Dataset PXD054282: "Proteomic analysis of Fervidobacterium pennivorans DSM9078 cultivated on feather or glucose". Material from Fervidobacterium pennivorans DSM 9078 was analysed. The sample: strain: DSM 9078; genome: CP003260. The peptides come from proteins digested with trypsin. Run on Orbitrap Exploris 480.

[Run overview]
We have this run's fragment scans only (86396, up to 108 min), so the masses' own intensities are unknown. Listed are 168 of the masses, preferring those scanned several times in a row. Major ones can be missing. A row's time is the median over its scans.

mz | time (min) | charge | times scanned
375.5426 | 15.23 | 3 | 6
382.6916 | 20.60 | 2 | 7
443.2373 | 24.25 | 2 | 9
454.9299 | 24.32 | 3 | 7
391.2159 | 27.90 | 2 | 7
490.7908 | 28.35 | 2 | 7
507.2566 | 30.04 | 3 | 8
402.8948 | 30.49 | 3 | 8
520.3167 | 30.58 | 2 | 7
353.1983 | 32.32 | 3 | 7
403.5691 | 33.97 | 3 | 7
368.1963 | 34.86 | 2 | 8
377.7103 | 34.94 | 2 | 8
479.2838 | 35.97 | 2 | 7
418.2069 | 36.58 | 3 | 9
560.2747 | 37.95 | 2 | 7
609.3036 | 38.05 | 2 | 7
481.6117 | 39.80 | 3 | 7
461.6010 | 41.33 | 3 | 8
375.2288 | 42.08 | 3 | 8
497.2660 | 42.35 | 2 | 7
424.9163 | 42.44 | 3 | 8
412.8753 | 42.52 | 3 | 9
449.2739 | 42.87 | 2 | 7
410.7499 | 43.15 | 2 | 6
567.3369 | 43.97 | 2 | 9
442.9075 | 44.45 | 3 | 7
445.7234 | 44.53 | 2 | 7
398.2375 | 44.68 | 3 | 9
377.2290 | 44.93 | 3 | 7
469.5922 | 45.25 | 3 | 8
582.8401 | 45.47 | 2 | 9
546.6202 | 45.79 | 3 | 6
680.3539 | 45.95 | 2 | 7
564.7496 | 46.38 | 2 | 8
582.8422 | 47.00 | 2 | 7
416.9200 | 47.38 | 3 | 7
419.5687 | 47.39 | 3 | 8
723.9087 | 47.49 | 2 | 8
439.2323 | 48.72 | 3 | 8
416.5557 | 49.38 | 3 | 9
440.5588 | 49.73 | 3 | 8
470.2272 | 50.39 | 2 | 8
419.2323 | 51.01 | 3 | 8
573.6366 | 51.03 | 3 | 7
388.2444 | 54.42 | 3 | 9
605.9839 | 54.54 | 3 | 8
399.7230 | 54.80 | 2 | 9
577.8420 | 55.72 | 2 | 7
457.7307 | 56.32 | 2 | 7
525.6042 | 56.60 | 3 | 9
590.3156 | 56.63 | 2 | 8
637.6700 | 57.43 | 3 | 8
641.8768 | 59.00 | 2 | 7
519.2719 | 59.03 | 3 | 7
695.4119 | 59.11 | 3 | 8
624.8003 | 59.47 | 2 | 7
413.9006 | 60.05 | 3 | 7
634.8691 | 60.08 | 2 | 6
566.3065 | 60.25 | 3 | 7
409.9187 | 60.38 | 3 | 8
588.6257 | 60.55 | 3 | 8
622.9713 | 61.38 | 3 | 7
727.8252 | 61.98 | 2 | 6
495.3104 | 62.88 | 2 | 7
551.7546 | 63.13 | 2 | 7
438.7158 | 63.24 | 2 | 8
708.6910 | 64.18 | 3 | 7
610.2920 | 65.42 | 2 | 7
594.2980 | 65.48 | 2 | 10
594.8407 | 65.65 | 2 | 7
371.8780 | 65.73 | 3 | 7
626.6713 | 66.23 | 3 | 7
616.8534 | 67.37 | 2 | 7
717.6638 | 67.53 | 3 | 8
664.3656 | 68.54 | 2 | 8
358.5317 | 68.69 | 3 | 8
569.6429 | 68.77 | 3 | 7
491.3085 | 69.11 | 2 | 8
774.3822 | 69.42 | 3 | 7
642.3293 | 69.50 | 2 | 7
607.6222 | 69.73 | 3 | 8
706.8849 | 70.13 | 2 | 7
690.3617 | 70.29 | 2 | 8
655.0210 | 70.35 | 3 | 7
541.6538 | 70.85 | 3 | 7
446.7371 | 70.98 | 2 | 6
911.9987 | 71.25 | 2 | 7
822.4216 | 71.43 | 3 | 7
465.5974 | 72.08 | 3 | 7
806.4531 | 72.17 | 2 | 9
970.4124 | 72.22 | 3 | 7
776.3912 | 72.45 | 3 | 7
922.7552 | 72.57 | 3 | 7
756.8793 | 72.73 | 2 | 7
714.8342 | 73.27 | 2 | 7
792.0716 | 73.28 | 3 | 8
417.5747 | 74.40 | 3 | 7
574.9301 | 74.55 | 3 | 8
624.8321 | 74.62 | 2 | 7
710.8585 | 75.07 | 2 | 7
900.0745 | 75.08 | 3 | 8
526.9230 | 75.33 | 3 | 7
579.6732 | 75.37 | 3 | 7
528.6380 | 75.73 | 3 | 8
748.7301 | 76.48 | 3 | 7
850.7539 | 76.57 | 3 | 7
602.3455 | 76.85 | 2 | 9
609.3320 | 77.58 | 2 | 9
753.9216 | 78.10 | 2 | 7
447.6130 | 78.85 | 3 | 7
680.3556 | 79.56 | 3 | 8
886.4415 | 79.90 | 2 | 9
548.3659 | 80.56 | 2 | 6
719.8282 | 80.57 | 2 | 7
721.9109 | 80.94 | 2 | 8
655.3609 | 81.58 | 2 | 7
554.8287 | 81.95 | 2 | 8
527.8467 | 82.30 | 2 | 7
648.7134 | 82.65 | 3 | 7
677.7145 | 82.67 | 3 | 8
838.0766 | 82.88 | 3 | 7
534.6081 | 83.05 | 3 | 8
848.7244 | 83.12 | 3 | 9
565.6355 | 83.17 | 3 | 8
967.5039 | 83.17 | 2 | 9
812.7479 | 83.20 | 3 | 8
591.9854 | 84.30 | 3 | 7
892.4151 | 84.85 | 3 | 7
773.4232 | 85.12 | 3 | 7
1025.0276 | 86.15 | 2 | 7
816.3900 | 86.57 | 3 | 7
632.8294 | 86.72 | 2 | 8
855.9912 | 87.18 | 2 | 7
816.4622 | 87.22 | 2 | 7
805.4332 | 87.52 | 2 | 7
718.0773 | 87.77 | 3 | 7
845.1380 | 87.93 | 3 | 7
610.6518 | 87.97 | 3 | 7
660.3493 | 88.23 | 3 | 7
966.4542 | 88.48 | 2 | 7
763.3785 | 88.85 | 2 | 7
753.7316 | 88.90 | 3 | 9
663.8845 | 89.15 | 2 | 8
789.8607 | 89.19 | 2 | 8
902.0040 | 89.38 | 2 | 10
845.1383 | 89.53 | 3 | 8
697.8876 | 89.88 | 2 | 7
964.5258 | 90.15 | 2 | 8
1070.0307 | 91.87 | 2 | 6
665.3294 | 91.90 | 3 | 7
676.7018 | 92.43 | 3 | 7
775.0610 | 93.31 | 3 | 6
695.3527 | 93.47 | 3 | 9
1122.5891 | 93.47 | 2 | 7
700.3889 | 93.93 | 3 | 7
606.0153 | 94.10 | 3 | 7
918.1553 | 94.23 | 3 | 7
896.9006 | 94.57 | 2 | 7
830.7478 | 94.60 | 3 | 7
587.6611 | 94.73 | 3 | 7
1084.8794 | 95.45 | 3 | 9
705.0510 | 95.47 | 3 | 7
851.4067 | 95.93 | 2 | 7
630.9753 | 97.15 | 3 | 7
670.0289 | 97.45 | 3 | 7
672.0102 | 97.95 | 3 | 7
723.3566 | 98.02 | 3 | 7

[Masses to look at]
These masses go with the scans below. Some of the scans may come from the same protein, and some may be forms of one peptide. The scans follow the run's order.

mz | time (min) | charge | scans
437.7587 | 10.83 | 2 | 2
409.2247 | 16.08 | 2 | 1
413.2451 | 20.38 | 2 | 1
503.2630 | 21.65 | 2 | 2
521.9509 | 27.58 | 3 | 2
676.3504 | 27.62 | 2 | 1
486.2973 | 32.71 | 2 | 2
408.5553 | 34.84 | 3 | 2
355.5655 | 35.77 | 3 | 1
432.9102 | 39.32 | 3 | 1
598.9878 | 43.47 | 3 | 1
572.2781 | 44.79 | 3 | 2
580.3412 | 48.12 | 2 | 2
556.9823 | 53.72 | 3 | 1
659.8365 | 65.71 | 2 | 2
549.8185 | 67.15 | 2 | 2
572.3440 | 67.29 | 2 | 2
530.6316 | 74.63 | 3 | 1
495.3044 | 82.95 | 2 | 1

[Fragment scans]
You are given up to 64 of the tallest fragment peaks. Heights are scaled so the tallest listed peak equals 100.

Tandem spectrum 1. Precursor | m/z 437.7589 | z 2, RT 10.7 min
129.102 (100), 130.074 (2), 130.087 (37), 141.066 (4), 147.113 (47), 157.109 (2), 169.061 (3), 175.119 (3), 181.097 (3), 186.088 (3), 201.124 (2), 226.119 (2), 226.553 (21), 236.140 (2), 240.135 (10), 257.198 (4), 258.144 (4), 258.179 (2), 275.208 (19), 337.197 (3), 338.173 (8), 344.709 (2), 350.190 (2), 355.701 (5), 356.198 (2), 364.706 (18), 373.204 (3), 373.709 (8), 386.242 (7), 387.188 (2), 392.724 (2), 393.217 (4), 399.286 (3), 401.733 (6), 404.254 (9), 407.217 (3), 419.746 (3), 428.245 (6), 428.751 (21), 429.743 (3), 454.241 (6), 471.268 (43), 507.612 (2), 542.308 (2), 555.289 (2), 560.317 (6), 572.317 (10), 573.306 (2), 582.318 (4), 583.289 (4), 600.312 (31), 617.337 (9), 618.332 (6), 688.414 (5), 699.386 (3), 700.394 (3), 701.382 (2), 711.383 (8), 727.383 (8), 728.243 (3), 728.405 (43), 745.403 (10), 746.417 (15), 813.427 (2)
Top candidate: no confident match

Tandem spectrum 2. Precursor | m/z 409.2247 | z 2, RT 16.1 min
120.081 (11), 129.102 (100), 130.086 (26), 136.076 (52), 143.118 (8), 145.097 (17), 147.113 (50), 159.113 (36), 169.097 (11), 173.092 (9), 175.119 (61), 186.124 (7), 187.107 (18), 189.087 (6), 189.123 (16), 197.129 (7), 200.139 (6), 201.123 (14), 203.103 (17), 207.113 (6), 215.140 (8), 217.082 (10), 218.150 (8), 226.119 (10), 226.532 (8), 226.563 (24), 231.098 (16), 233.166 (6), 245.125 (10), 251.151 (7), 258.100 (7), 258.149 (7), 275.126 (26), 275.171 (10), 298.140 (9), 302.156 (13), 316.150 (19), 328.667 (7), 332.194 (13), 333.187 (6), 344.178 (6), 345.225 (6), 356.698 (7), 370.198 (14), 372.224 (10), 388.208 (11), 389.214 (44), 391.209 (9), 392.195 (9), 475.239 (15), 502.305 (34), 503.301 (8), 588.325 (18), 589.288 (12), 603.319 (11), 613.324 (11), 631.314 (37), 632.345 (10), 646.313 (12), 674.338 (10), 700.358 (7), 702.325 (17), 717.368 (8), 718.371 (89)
Top candidate: VSEIGGGAK
Assignment confidence: very high, 99%
Source protein: Acetyl/propionyl-CoA carboxylase, alpha subunit (Ferpe_1624, H9UDU0)
Fragment annotation: 129.102 y1-H2O | 718.371 y8 | 147.113 y1 | 389.214 y5 | 159.113 a2 | 130.086 y1-NH3 | 316.150 b3 | 187.107 b2 | 201.123 y2-NH3 | 332.194 y4 | 169.097 b2-H2O | 275.171 y3 | 298.140 b3-H2O | 218.150 y2 | 700.358 y8-H2O | 200.139 y2-H2O

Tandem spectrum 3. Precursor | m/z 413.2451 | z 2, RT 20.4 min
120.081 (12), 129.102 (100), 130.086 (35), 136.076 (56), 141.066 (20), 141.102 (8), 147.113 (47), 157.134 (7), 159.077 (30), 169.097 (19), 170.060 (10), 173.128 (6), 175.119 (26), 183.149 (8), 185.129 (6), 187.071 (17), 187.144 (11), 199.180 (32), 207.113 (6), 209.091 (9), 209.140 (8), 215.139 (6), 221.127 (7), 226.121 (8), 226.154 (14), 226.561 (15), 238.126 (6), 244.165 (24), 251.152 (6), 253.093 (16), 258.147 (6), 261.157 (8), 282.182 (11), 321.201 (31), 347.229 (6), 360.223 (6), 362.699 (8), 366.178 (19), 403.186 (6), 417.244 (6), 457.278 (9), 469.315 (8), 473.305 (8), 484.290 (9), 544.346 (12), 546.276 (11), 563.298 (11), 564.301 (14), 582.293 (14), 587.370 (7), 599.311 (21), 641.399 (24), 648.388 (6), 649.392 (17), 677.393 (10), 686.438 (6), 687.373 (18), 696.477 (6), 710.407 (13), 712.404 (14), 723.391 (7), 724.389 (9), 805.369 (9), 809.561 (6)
Top candidate: LIDHLSK
Assignment confidence: very high, 99%
Source protein: Aspartyl/glutamyl-tRNA(Asn/Gln) amidotransferase subunit C (gatC, H9U9M9)
Fragment annotation: 129.102 y1-H2O | 147.113 y1 | 130.086 y1-NH3 | 199.180 a2 | 599.311 y5 | 712.404 y6 | 582.293 y5-NH3 | 484.290 y4 | 347.229 y3
Apparently also in the isolation window: GEPAIVNK (2+), giving 187.071 b2 | 261.157 y2 | 360.223 y3 | 473.305 y4 | 544.346 y5 | 641.399 y6

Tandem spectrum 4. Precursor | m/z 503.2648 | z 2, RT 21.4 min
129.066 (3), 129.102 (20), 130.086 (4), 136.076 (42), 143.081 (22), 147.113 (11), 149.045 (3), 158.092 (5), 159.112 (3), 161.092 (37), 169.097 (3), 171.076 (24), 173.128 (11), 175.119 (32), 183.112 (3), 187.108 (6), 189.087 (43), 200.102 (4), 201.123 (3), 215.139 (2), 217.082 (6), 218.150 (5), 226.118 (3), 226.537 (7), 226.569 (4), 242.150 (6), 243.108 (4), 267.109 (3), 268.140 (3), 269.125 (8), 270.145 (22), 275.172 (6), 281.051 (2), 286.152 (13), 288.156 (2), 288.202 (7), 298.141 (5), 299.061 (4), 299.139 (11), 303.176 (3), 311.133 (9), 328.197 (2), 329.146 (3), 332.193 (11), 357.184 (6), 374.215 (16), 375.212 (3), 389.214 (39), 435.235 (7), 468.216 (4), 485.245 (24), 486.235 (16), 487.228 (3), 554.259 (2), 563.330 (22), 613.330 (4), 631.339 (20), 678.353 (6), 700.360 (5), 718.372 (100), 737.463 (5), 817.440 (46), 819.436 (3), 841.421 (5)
Against scan 2, the neutral mass is about 188.08 Da heavier. The peaks in common include scan 2's y1, y2, y3, y4, y5 and y8.
Top candidate: STVSEIGGGAK
Assignment confidence: very high, 99%
Source protein: Acetyl/propionyl-CoA carboxylase, alpha subunit (Ferpe_1624, H9UDU0)
Fragment annotation: 718.372 y8 | 817.440 y9 | 189.087 b2 | 389.214 y5 | 161.092 a2 | 171.076 b2-H2O | 270.145 b3-H2O | 631.339 y7 | 129.102 y1-H2O | 332.193 y4 | 147.113 y1 | 187.108 VS internal | 275.172 y3 | 217.082 SE internal | 700.360 y8-H2O | 218.150 y2 | 243.108 GGGA internal | 130.086 y1-NH3 | 613.330 y7-H2O | 201.123 y2-NH3 | 129.066 GA internal | 159.112 VS-CO internal | 169.097 VS-H2O internal | 288.156 b3

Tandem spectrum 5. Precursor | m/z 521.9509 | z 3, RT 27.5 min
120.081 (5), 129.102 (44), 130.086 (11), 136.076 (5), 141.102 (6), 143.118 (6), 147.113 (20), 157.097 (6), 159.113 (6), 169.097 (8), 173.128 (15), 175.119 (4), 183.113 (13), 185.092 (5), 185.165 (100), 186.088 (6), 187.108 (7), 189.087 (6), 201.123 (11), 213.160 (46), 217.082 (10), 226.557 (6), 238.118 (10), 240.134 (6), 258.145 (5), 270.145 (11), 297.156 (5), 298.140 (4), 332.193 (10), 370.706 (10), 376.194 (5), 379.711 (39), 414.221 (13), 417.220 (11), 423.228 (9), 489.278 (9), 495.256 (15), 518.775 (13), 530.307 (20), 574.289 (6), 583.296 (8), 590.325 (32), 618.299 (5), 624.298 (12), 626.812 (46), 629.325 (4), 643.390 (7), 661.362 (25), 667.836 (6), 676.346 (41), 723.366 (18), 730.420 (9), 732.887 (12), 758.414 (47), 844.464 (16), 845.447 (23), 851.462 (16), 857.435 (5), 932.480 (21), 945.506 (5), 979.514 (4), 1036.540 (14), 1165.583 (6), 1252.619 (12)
Top candidate: VLVSEGQKVEYGQK
Assignment confidence: very high, 99%
Source protein: Acetyl/propionyl-CoA carboxylase, alpha subunit (Ferpe_1624, H9UDU0)
Fragment annotation: 185.165 a2 | 626.812 y11++ | 213.160 b2 | 129.102 y1-H2O | 676.346 y12++ | 147.113 y1 | 723.366 y6 | 851.462 y7 | 495.256 y4 | 1036.540 y9 | 518.775 y9++ | 624.298 y5 | 732.887 y13++ | 1252.619 y11 | 130.086 y1-NH3 | 332.193 y3 | 217.082 SE internal | 583.296 y10++ | 169.097 VS-H2O internal | 187.108 VS internal | 189.087 SE-CO internal | 186.088 GQ internal | 1165.583 y10 | 574.289 y10-H2O++ | 667.836 y12-NH3++ | 159.113 VS-CO internal | 136.076 Imm-Y | 618.299 y11-NH3++ | 258.145 y2-NH3 | 979.514 y8

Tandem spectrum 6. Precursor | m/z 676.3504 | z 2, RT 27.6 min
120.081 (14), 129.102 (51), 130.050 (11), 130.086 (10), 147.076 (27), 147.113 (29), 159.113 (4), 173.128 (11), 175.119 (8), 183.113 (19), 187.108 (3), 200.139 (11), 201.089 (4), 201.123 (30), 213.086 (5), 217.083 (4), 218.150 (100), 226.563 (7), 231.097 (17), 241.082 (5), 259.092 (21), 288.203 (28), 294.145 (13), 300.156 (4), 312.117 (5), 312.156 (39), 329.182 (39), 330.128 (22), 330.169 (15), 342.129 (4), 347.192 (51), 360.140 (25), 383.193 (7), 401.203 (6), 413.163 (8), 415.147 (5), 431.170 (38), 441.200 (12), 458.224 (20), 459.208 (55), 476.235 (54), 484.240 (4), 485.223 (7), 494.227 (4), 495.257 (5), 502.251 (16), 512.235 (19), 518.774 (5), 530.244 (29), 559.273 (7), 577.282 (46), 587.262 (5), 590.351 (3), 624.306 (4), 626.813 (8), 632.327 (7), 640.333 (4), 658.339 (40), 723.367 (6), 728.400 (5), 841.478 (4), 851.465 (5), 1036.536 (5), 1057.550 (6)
Compared with scan 5, the neutral mass is about 212.14 Da lighter. Shared peaks include scan 5's y1, y4, y6, y7, y9, y9++ and y11++.
Top candidate: VSEGQKVEYGQK
Assignment confidence: moderate, 80%
Lower-ranked matches: something else (very low, 20%)
Source protein: Acetyl/propionyl-CoA carboxylase, alpha subunit (Ferpe_1624, H9UDU0), if the peptide is right
Fragment annotation: 129.102 y1-H2O | 147.113 y1 | 130.086 y1-NH3 | 626.813 y11++ | 723.367 y6 | 495.257 y4 | 518.774 y9++ | 851.465 y7 | 1036.536 y9 | 728.400 b7 | 159.113 a2 | 187.108 b2

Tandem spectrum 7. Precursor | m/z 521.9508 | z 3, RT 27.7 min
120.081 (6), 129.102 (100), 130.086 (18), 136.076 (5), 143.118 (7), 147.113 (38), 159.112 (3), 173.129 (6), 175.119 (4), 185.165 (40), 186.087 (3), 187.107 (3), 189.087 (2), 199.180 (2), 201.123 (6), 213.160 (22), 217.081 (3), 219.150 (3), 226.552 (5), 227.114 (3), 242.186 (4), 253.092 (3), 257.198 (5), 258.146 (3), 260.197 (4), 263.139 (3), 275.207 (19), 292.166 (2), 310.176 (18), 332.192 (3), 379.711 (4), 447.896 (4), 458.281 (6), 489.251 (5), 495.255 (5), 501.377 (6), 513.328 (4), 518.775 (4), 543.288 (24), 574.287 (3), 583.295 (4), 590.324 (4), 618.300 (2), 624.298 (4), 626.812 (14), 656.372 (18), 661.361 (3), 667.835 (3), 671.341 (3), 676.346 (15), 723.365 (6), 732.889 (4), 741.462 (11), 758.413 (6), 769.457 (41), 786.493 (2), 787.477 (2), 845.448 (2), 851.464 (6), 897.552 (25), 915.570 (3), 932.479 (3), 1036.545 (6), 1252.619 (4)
Same precursor as scan 5 and at about the same time. Shared peaks include that scan's y7, y9, y9++, y10++, y11, y11++, y12++ and y13++.
Top candidate: VLVSEGQKVEYGQK
Assignment confidence: very high, 99%
Source protein: Acetyl/propionyl-CoA carboxylase, alpha subunit (Ferpe_1624, H9UDU0)
Fragment annotation: 129.102 y1-H2O | 185.165 a2 | 147.113 y1 | 213.160 b2 | 130.086 y1-NH3 | 676.346 y12++ | 626.812 y11++ | 1036.545 y9 | 723.365 y6 | 851.464 y7 | 136.076 Imm-Y | 495.255 y4 | 583.295 y10++ | 732.889 y13++ | 518.775 y9++ | 1252.619 y11 | 624.298 y5 | 332.192 y3 | 258.146 y2-NH3 | 667.835 y12-NH3++ | 574.287 y10-H2O++ | 618.300 y11-NH3++

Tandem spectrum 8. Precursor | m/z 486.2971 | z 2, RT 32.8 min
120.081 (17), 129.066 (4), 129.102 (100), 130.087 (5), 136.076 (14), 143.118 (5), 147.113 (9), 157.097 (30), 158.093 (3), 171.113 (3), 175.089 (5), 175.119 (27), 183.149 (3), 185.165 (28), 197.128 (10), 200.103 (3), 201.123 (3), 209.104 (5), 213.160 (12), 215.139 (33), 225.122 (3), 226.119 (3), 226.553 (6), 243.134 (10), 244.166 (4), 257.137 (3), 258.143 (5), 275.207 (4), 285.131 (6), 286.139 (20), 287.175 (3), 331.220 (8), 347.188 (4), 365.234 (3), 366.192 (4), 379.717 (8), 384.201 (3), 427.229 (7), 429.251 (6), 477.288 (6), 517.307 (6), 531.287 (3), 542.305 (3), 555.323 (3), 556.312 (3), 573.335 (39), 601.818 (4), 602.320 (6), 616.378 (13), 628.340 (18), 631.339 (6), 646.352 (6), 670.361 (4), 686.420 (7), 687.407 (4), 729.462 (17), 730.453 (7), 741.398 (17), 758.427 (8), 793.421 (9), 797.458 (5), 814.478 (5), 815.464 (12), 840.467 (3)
Top candidate: no confident match

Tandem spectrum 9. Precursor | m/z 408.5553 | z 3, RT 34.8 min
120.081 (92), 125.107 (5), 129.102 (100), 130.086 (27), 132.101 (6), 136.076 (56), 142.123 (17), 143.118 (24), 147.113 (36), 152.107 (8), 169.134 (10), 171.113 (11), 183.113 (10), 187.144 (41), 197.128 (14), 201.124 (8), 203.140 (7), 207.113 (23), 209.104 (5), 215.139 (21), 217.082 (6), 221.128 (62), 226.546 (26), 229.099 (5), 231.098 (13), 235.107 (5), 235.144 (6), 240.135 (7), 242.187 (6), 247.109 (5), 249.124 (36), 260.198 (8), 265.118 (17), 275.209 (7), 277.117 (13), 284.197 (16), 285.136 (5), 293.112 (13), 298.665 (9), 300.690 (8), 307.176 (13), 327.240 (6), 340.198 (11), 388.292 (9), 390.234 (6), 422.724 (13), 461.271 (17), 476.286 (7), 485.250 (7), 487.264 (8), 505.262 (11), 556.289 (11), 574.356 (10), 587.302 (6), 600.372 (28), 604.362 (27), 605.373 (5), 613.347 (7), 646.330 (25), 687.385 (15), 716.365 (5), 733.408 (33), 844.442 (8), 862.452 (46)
Top candidate: LTFEESEKLK
Assignment confidence: very high, 99%
Source protein: Aspartyl/glutamyl-tRNA(Asn/Gln) amidotransferase subunit C (gatC, H9U9M9)
Fragment annotation: 129.102 y1-H2O | 120.081 Imm-F | 862.452 y7 | 187.144 a2 | 147.113 y1 | 733.408 y6 | 604.362 y5 | 130.086 y1-NH3 | 215.139 b2 | 197.128 b2-H2O | 422.724 y7-H2O++ | 505.262 y8++ | 388.292 y3 | 260.198 y2 | 844.442 y7-H2O | 242.187 y2-H2O

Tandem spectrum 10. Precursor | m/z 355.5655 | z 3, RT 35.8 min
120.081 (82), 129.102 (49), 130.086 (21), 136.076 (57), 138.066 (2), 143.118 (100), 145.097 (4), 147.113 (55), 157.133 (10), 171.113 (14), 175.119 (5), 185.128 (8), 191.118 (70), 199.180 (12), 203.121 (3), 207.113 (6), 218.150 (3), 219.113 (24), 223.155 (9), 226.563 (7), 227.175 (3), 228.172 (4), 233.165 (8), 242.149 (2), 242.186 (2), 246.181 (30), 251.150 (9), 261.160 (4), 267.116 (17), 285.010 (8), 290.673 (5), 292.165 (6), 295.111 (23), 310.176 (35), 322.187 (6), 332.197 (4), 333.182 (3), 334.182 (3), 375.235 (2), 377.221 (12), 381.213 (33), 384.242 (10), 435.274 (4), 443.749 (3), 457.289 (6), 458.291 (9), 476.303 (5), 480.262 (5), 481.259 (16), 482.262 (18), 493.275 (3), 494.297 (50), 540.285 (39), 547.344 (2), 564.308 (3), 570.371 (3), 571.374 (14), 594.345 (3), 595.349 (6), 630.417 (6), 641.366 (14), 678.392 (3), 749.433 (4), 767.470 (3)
Top candidate: IALHIELKK
Assignment confidence: high, 90%
Source protein: Serine phosphatase RsbU, regulator of sigma subunit (Ferpe_1125, H9UCI3)
Fragment annotation: 147.113 y1 | 129.102 y1-H2O | 130.086 y1-NH3 | 157.133 a2 | 384.242 y6++ | 185.128 b2 | 630.417 y5 | 476.303 y8++ | 435.274 b4 | 767.470 y6 | 375.235 y6-H2O++

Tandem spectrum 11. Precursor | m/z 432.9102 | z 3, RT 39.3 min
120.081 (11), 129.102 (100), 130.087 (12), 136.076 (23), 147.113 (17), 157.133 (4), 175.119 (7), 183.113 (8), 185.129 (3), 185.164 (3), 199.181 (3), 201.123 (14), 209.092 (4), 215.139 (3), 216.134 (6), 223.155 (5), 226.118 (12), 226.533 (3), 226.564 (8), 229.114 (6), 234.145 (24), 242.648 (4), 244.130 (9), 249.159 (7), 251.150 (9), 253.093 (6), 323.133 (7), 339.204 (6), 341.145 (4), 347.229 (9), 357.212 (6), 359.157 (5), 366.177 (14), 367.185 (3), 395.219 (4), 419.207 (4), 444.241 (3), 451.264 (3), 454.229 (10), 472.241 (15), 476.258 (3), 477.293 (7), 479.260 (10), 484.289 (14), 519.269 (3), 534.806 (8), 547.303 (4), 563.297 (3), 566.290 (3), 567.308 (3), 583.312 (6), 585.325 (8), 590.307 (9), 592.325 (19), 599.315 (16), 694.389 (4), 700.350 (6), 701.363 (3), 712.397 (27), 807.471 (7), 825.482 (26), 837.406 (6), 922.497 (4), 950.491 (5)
Compared with scan 3, the neutral mass is about 471.23 Da heavier. Recurring here: that scan's y1, y3, y4, y5 and y6.
Top candidate: IDDKLIDHLSK
Assignment confidence: very high, 99%
Source protein: Aspartyl/glutamyl-tRNA(Asn/Gln) amidotransferase subunit C (gatC, H9U9M9)
Fragment annotation: 129.102 y1-H2O | 712.397 y6 | 825.482 y7 | 234.145 y2 | 592.325 y10++ | 147.113 y1 | 599.315 y5 | 472.241 b4 | 366.177 IDH internal | 484.289 y4 | 201.123 a2 | 130.087 y1-NH3 | 479.260 LIDH internal | 454.229 b4-H2O | 347.229 y3 | 251.150 HL internal | 244.130 DK internal | 585.325 b5 | 534.806 y9++ | 477.293 y8++ | 807.471 y7-H2O | 253.093 DH internal | 357.212 DKL internal | 216.134 y2-H2O | 583.312 y10-H2O++ | 359.157 DDK internal | 950.491 b8 | 223.155 HL-CO internal | 694.389 y6-H2O | 242.648 y4++ | 922.497 a8 | 567.308 b5-H2O

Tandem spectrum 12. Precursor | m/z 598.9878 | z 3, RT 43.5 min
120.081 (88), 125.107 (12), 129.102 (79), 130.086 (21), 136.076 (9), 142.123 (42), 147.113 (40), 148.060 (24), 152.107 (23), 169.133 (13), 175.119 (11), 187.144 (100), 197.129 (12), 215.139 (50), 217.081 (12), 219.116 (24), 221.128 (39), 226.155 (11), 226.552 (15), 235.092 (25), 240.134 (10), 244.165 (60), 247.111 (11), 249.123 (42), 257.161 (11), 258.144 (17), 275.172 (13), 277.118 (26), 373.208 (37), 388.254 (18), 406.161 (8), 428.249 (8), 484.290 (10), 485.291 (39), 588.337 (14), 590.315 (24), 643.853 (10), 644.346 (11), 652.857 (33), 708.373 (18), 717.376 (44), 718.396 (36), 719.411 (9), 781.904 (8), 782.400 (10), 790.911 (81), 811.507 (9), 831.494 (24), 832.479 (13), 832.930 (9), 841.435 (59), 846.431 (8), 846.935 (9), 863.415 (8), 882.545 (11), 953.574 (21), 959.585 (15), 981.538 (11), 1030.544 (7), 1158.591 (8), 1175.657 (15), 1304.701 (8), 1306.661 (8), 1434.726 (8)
Against scan 9, the neutral mass is about 571.30 Da heavier. Recurring here: scan 9's b2 and y1. Shifted by that mass, divided by the ion's charge: that scan's y2 to 831.494 (y7 here), y3 to 959.585 (y8 here), y5 to 1175.657 (y10 here), y6 to 1304.701 (y11 here), y8++ to 790.911 (y13++ here).
Top candidate: LTFEESEKLKSDLQK
Assignment confidence: very high, 99%
Source protein: Aspartyl/glutamyl-tRNA(Asn/Gln) amidotransferase subunit C (gatC, H9U9M9)
Fragment annotation: 187.144 a2 | 120.081 Imm-F | 790.911 y13++ | 129.102 y1-H2O | 841.435 y14++ | 215.139 b2 | 717.376 y12++ | 249.123 TF internal | 147.113 y1 | 221.128 TF-CO internal | 652.857 y11++ | 277.118 FE internal | 831.494 y7 | 590.315 y5 | 130.086 y1-NH3 | 708.373 y12-H2O++ | 388.254 y3 | 258.144 y2-NH3 | 959.585 y8 | 1175.657 y10 | 588.337 y10++ | 275.172 y2 | 217.081 ES internal | 197.129 b2-H2O | 644.346 y11-NH3++ | 257.161 y2-H2O | 782.400 y13-NH3++ | 643.853 y11-H2O++ | 832.930 y14-NH3++ | 1304.701 y11 | 781.904 y13-H2O++ | 406.161 FEE internal

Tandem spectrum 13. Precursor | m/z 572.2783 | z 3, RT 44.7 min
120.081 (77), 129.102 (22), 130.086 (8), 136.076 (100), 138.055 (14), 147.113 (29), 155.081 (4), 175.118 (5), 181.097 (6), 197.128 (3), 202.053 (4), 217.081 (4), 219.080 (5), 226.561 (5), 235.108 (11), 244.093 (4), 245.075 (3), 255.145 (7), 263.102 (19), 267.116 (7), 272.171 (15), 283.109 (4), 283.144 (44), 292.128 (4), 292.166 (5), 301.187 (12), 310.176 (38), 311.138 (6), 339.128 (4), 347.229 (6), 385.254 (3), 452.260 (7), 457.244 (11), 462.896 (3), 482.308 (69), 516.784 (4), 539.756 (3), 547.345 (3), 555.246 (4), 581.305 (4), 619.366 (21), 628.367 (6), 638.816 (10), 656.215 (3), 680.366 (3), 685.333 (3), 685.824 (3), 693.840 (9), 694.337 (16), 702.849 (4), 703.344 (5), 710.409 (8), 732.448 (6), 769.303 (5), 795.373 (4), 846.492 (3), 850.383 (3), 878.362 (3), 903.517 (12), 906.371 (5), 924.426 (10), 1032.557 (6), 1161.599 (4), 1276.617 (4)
Top candidate: unassigned

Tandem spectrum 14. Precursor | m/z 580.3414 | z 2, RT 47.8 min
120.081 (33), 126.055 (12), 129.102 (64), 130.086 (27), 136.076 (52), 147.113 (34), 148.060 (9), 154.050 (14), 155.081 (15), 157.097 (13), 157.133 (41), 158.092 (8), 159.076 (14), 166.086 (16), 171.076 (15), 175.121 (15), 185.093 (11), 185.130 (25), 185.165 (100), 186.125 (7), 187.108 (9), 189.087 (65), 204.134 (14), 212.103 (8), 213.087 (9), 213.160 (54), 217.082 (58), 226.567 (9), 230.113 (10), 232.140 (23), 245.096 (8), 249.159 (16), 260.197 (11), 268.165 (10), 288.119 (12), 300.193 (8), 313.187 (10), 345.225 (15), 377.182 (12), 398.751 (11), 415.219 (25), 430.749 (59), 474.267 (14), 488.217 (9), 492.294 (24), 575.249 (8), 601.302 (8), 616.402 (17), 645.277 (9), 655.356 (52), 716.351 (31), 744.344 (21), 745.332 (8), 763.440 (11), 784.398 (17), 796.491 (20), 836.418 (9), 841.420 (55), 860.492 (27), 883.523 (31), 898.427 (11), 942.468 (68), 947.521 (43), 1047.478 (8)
Top candidate: IVSPM(+15.99)SGVILK
Assignment confidence: very high, 99%
Source protein: Acetyl/propionyl-CoA carboxylase, alpha subunit (Ferpe_1624, H9UDU0)
Fragment annotation: 185.165 a2 | 129.102 y1-H2O | 430.749 y8++ | 213.160 b2 | 947.521 y9 | 147.113 y1 | 883.523 y9-CH4SO | 130.086 y1-NH3 | 860.492 y8 | 796.491 y8-CH4SO | 616.402 y6 | 474.267 y9++ | 763.440 y7 | 398.751 y8-CH4SO++ | 260.197 y2 | 488.217 PM(+15.99)SGV internal | 300.193 b3 | 601.302 PM(+15.99)SGVI internal

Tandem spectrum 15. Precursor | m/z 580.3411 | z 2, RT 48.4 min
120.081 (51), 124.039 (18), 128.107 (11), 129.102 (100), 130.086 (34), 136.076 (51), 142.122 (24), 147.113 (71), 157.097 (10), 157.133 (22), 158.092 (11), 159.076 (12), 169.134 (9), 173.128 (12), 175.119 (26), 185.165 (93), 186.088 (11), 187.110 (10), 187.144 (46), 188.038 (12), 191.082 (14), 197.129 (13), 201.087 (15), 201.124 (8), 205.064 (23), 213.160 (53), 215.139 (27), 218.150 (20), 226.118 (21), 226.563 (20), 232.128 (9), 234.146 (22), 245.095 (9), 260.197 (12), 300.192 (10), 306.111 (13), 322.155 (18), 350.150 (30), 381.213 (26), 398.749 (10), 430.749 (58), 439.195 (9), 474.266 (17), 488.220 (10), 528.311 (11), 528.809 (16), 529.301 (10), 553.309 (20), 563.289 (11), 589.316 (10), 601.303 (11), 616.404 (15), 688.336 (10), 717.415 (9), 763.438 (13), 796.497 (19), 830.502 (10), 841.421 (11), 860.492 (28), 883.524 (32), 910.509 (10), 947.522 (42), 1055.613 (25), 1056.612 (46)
The same precursor as scan 14. Recurring here: that scan's y1, y2, y6, y7, y8, y8++, y9 and y9++.
Top candidate: IVSPM(+15.99)SGVILK
Assignment confidence: very high, 99%
Source protein: Acetyl/propionyl-CoA carboxylase, alpha subunit (Ferpe_1624, H9UDU0)
Fragment annotation: 129.102 y1-H2O | 185.165 a2 | 147.113 y1 | 430.749 y8++ | 213.160 b2 | 947.522 y9 | 130.086 y1-NH3 | 883.524 y9-CH4SO | 860.492 y8 | 796.497 y8-CH4SO | 474.266 y9++ | 616.404 y6 | 763.438 y7 | 260.197 y2 | 601.303 PM(+15.99)SGVI internal | 398.749 y8-CH4SO++ | 300.192 b3 | 488.220 PM(+15.99)SGV internal | 688.336 b7
Apparently also in the isolation window: ITGM(+15.99)FNPQLKEELAK (3+), giving 215.139 b2 | 218.150 y2 | 589.316 y5 | 717.415 y6 | 830.502 y7 | 1055.613 y9

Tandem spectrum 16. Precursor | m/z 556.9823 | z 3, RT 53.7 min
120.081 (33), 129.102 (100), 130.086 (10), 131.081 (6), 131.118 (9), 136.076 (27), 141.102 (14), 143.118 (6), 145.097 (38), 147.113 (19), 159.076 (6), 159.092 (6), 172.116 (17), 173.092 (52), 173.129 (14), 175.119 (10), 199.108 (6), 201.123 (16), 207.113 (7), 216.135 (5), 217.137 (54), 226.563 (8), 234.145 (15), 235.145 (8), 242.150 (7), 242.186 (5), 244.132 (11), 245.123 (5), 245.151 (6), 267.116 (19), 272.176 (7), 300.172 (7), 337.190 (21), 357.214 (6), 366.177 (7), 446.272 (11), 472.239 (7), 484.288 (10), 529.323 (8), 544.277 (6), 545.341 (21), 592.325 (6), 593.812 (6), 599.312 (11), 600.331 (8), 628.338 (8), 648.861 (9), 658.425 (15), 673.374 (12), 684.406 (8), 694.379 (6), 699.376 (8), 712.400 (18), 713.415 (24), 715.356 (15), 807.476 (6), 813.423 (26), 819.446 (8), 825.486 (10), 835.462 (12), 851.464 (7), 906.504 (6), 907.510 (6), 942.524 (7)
Relative to scan 11, this peptide measures about 372.22 Da heavier. Recurring here: that scan's y1, y2, y4, y5, y6, y7 and y10++.
Top candidate: MIKIDDKLIDHLSK
Assignment confidence: very high, 99%
Source protein: Aspartyl/glutamyl-tRNA(Asn/Gln) amidotransferase subunit C (gatC, H9U9M9)
Fragment annotation: 129.102 y1-H2O | 217.137 a2 | 147.113 y1 | 712.400 y6 | 234.145 y2 | 599.312 y5 | 484.288 y4 | 825.486 y7 | 130.086 y1-NH3 | 648.861 y11++ | 235.145 b4-NH3++ | 472.239 KIDD internal | 366.177 IDH internal | 807.476 y7-H2O | 357.214 KID internal | 592.325 y10++ | 216.135 y2-H2O

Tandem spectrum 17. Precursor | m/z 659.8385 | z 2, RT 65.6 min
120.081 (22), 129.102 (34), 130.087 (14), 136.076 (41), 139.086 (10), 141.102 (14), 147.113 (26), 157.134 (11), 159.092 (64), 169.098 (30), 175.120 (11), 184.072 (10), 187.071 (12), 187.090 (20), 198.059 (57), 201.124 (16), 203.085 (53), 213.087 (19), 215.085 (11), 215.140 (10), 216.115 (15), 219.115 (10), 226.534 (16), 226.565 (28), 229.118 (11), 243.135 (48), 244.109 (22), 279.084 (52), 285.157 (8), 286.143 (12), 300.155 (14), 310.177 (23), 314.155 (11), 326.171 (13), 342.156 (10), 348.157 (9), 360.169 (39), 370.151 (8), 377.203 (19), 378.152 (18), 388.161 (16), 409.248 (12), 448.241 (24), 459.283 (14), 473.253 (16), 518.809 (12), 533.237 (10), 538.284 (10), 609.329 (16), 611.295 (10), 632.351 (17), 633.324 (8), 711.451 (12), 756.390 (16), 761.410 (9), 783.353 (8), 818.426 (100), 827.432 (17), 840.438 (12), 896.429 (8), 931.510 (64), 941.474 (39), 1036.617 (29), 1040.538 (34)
Top candidate: none found
Part of the spectrum fits: M(+15.99)MVNAFAEVYK (2+), giving 147.113 y1 | 279.084 b2 | 310.177 y2 | 378.152 b3 | 538.284 y4 | 756.390 y6 | 827.432 y7 | 941.474 y8 | 1040.538 y9

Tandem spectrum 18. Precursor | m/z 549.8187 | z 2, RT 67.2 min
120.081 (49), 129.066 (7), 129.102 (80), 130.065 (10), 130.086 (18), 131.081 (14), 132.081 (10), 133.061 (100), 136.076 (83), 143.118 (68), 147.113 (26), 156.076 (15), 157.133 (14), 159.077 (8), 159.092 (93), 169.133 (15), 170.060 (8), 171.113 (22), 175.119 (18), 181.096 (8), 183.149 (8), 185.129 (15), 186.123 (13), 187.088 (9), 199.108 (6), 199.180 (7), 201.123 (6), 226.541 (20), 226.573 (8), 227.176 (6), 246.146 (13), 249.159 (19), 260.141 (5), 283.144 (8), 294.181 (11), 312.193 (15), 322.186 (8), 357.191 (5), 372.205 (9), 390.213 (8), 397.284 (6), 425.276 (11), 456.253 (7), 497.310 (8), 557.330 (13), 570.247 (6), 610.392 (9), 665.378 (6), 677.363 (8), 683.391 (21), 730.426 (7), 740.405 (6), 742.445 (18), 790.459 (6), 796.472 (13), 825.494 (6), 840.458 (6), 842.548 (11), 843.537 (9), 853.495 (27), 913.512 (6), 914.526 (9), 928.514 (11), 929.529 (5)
Top candidate: not identified

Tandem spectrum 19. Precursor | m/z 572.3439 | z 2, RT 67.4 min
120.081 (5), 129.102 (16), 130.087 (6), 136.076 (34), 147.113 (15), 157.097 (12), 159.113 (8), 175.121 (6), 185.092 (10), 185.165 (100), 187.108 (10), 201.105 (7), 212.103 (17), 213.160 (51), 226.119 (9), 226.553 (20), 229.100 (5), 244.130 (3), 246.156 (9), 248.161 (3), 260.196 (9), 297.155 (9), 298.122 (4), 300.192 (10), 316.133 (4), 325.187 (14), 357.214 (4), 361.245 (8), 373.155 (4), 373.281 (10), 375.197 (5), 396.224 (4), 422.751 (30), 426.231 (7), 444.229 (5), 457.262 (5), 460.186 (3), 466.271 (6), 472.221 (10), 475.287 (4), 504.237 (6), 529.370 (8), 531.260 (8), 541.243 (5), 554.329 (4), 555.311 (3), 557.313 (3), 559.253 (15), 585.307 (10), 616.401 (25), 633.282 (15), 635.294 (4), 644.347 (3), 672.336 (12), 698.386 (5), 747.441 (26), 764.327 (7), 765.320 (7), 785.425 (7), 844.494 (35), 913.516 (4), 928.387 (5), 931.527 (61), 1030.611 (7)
Relative to scan 15, this peptide measures about 15.99 Da lighter. Shared peaks include scan 15's b2, b3, y1, y2 and y6. Moved by the same mass, divided by the ion's charge: scan 15's b7 to 672.336, y7 to 747.441, y8 to 844.494, y8++ to 422.751, y9 to 931.527.
Top candidate: IVSPMSGVILK
Assignment confidence: very high, 99%
Source protein: Acetyl/propionyl-CoA carboxylase, alpha subunit (Ferpe_1624, H9UDU0)
Fragment annotation: 185.165 a2 | 931.527 y9 | 213.160 b2 | 844.494 y8 | 422.751 y8++ | 747.441 y7 | 616.401 y6 | 129.102 y1-H2O | 147.113 y1 | 157.097 GV internal | 672.336 b7 | 300.192 b3 | 187.108 VS internal | 373.281 y3 | 472.221 PMSGV internal | 185.092 SP internal | 585.307 PMSGVI internal | 226.119 SGV-H2O internal | 260.196 y2 | 159.113 VS-CO internal | 529.370 y5 | 201.105 PM-CO internal | 130.087 y1-NH3 | 466.271 y9++ | 229.100 PM internal | 457.262 y9-H2O++ | 316.133 SPM internal | 913.516 y9-H2O | 357.214 SGVI internal | 298.122 SPM-H2O internal | 373.155 PMSG internal | 244.130 SGV internal | 644.347 a7

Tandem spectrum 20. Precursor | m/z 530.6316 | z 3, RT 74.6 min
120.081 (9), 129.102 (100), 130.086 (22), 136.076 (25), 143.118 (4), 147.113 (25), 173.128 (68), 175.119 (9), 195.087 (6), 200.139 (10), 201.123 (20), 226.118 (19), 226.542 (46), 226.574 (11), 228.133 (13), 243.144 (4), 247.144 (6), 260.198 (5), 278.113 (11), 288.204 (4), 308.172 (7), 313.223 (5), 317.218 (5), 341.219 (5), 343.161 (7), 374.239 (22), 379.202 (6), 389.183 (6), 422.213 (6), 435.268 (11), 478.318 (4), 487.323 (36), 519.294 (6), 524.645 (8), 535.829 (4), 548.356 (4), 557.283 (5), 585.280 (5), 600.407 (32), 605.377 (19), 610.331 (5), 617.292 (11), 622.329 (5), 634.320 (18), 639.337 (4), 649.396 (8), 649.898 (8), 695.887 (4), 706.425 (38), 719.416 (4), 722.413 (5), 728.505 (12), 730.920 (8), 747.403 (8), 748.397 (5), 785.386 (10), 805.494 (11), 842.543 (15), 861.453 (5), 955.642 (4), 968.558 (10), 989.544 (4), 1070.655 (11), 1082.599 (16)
Top candidate: TVLGHNYVTGLFLR
Assignment confidence: very high, 99%
Source protein: Serine phosphatase RsbU, regulator of sigma subunit (Ferpe_1125, H9UCI3)
Fragment annotation: 173.128 a2 | 706.425 y6 | 136.076 Imm-Y | 201.123 b2 | 605.377 y5 | 1082.599 y9 | 805.494 y7 | 435.268 y3 | 968.558 y8 | 785.386 b7 | 175.119 y1 | 120.081 Imm-F | 308.172 LGH internal | 422.213 LGHN internal | 622.329 b6 | 610.331 y10++ | 548.356 y4 | 288.204 y2
Apparently also in the isolation window: KYNLDINKLLGGLK (3+), giving 147.113 y1 | 260.198 y2 | 317.218 y3 | 374.239 y4 | 487.323 y5 | 519.294 b4 | 600.407 y6 | 634.320 b5 | 728.505 y7 | 747.403 b6 | 842.543 y8 | 989.544 b8 | 1070.655 y10

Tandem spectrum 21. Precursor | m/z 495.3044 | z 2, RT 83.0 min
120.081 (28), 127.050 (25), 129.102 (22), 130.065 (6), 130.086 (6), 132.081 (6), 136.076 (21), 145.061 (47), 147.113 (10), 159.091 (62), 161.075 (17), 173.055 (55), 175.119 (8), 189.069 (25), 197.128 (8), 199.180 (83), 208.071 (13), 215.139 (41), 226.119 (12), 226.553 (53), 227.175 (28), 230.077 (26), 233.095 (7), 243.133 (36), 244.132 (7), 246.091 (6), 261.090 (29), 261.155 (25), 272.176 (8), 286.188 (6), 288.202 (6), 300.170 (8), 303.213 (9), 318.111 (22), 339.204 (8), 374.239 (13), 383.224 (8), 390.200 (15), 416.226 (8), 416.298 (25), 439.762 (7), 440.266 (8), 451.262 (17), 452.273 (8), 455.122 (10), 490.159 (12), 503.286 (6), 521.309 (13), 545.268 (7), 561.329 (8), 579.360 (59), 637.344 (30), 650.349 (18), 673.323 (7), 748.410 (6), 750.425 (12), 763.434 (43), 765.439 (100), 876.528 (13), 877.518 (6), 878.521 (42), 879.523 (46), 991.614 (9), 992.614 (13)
Top candidate: LLLEFLNK
Assignment confidence: very high, 99%
Source protein: Serine phosphatase RsbU, regulator of sigma subunit (Ferpe_1125, H9UCI3)
Fragment annotation: 199.180 a2 | 763.434 y6 | 227.175 b2 | 120.081 Imm-F | 261.155 y2 | 129.102 y1-H2O | 650.349 y5 | 390.200 LEF internal | 374.239 y3 | 521.309 y4 | 147.113 y1 | 503.286 LLEF internal | 130.086 y1-NH3
Apparently also in the isolation window: DGGMEIIWYLRK (3+), giving 173.055 b2 | 230.077 b3 | 303.213 y2 | 416.298 y3 | 490.159 b5 | 579.360 y4 | 765.439 y5 | 878.521 y6 | 991.614 y7

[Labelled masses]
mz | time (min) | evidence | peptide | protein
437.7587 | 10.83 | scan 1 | not assigned | -
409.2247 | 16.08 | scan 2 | VSEIGGGAK | Acetyl/propionyl-CoA carboxylase, alpha subunit (H9UDU0)
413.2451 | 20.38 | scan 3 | LIDHLSK | gatC
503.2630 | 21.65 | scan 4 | STVSEIGGGAK | Acetyl/propionyl-CoA carboxylase, alpha subunit (H9UDU0)
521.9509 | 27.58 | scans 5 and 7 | VLVSEGQKVEYGQK | Acetyl/propionyl-CoA carboxylase, alpha subunit (H9UDU0)
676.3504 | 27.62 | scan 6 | VSEGQKVEYGQK (uncertain) | Acetyl/propionyl-CoA carboxylase, alpha subunit (H9UDU0), if the peptide is right
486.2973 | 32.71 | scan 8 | not assigned | -
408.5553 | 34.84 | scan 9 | LTFEESEKLK | gatC
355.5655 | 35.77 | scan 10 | IALHIELKK | Serine phosphatase RsbU, regulator of sigma subunit (H9UCI3)
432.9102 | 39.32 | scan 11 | IDDKLIDHLSK | gatC
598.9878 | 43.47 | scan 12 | LTFEESEKLKSDLQK | gatC
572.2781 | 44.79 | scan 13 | not assigned | -
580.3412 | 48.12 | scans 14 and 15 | IVSPM(+15.99)SGVILK | Acetyl/propionyl-CoA carboxylase, alpha subunit (H9UDU0)
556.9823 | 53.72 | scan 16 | MIKIDDKLIDHLSK | gatC
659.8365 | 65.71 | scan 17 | not assigned | -
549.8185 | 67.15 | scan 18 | not assigned | -
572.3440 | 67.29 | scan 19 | IVSPMSGVILK | Acetyl/propionyl-CoA carboxylase, alpha subunit (H9UDU0)
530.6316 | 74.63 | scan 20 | TVLGHNYVTGLFLR | Serine phosphatase RsbU, regulator of sigma subunit (H9UCI3)
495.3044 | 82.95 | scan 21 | LLLEFLNK | Serine phosphatase RsbU, regulator of sigma subunit (H9UCI3)

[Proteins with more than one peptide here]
- Scans 2, 4, 5, 7, 14, 15 and 19: 4 peptides of Acetyl/propionyl-CoA carboxylase, alpha subunit (Ferpe_1624, H9UDU0). These scans cover residues 66-101 of its 143 residues. Scan 6 may belong here too.
- Scans 3, 9, 11, 12 and 16: 5 peptides of Aspartyl/glutamyl-tRNA(Asn/Gln) amidotransferase subunit C (gatC, H9U9M9). These scans cover residues 1-14 and 18-32 of its 94 residues.
- Scans 10, 20 and 21: 3 peptides of Serine phosphatase RsbU, regulator of sigma subunit (Ferpe_1125, H9UCI3). These scans cover residues 113-121, 232-245 and 326-333 of its 452 residues.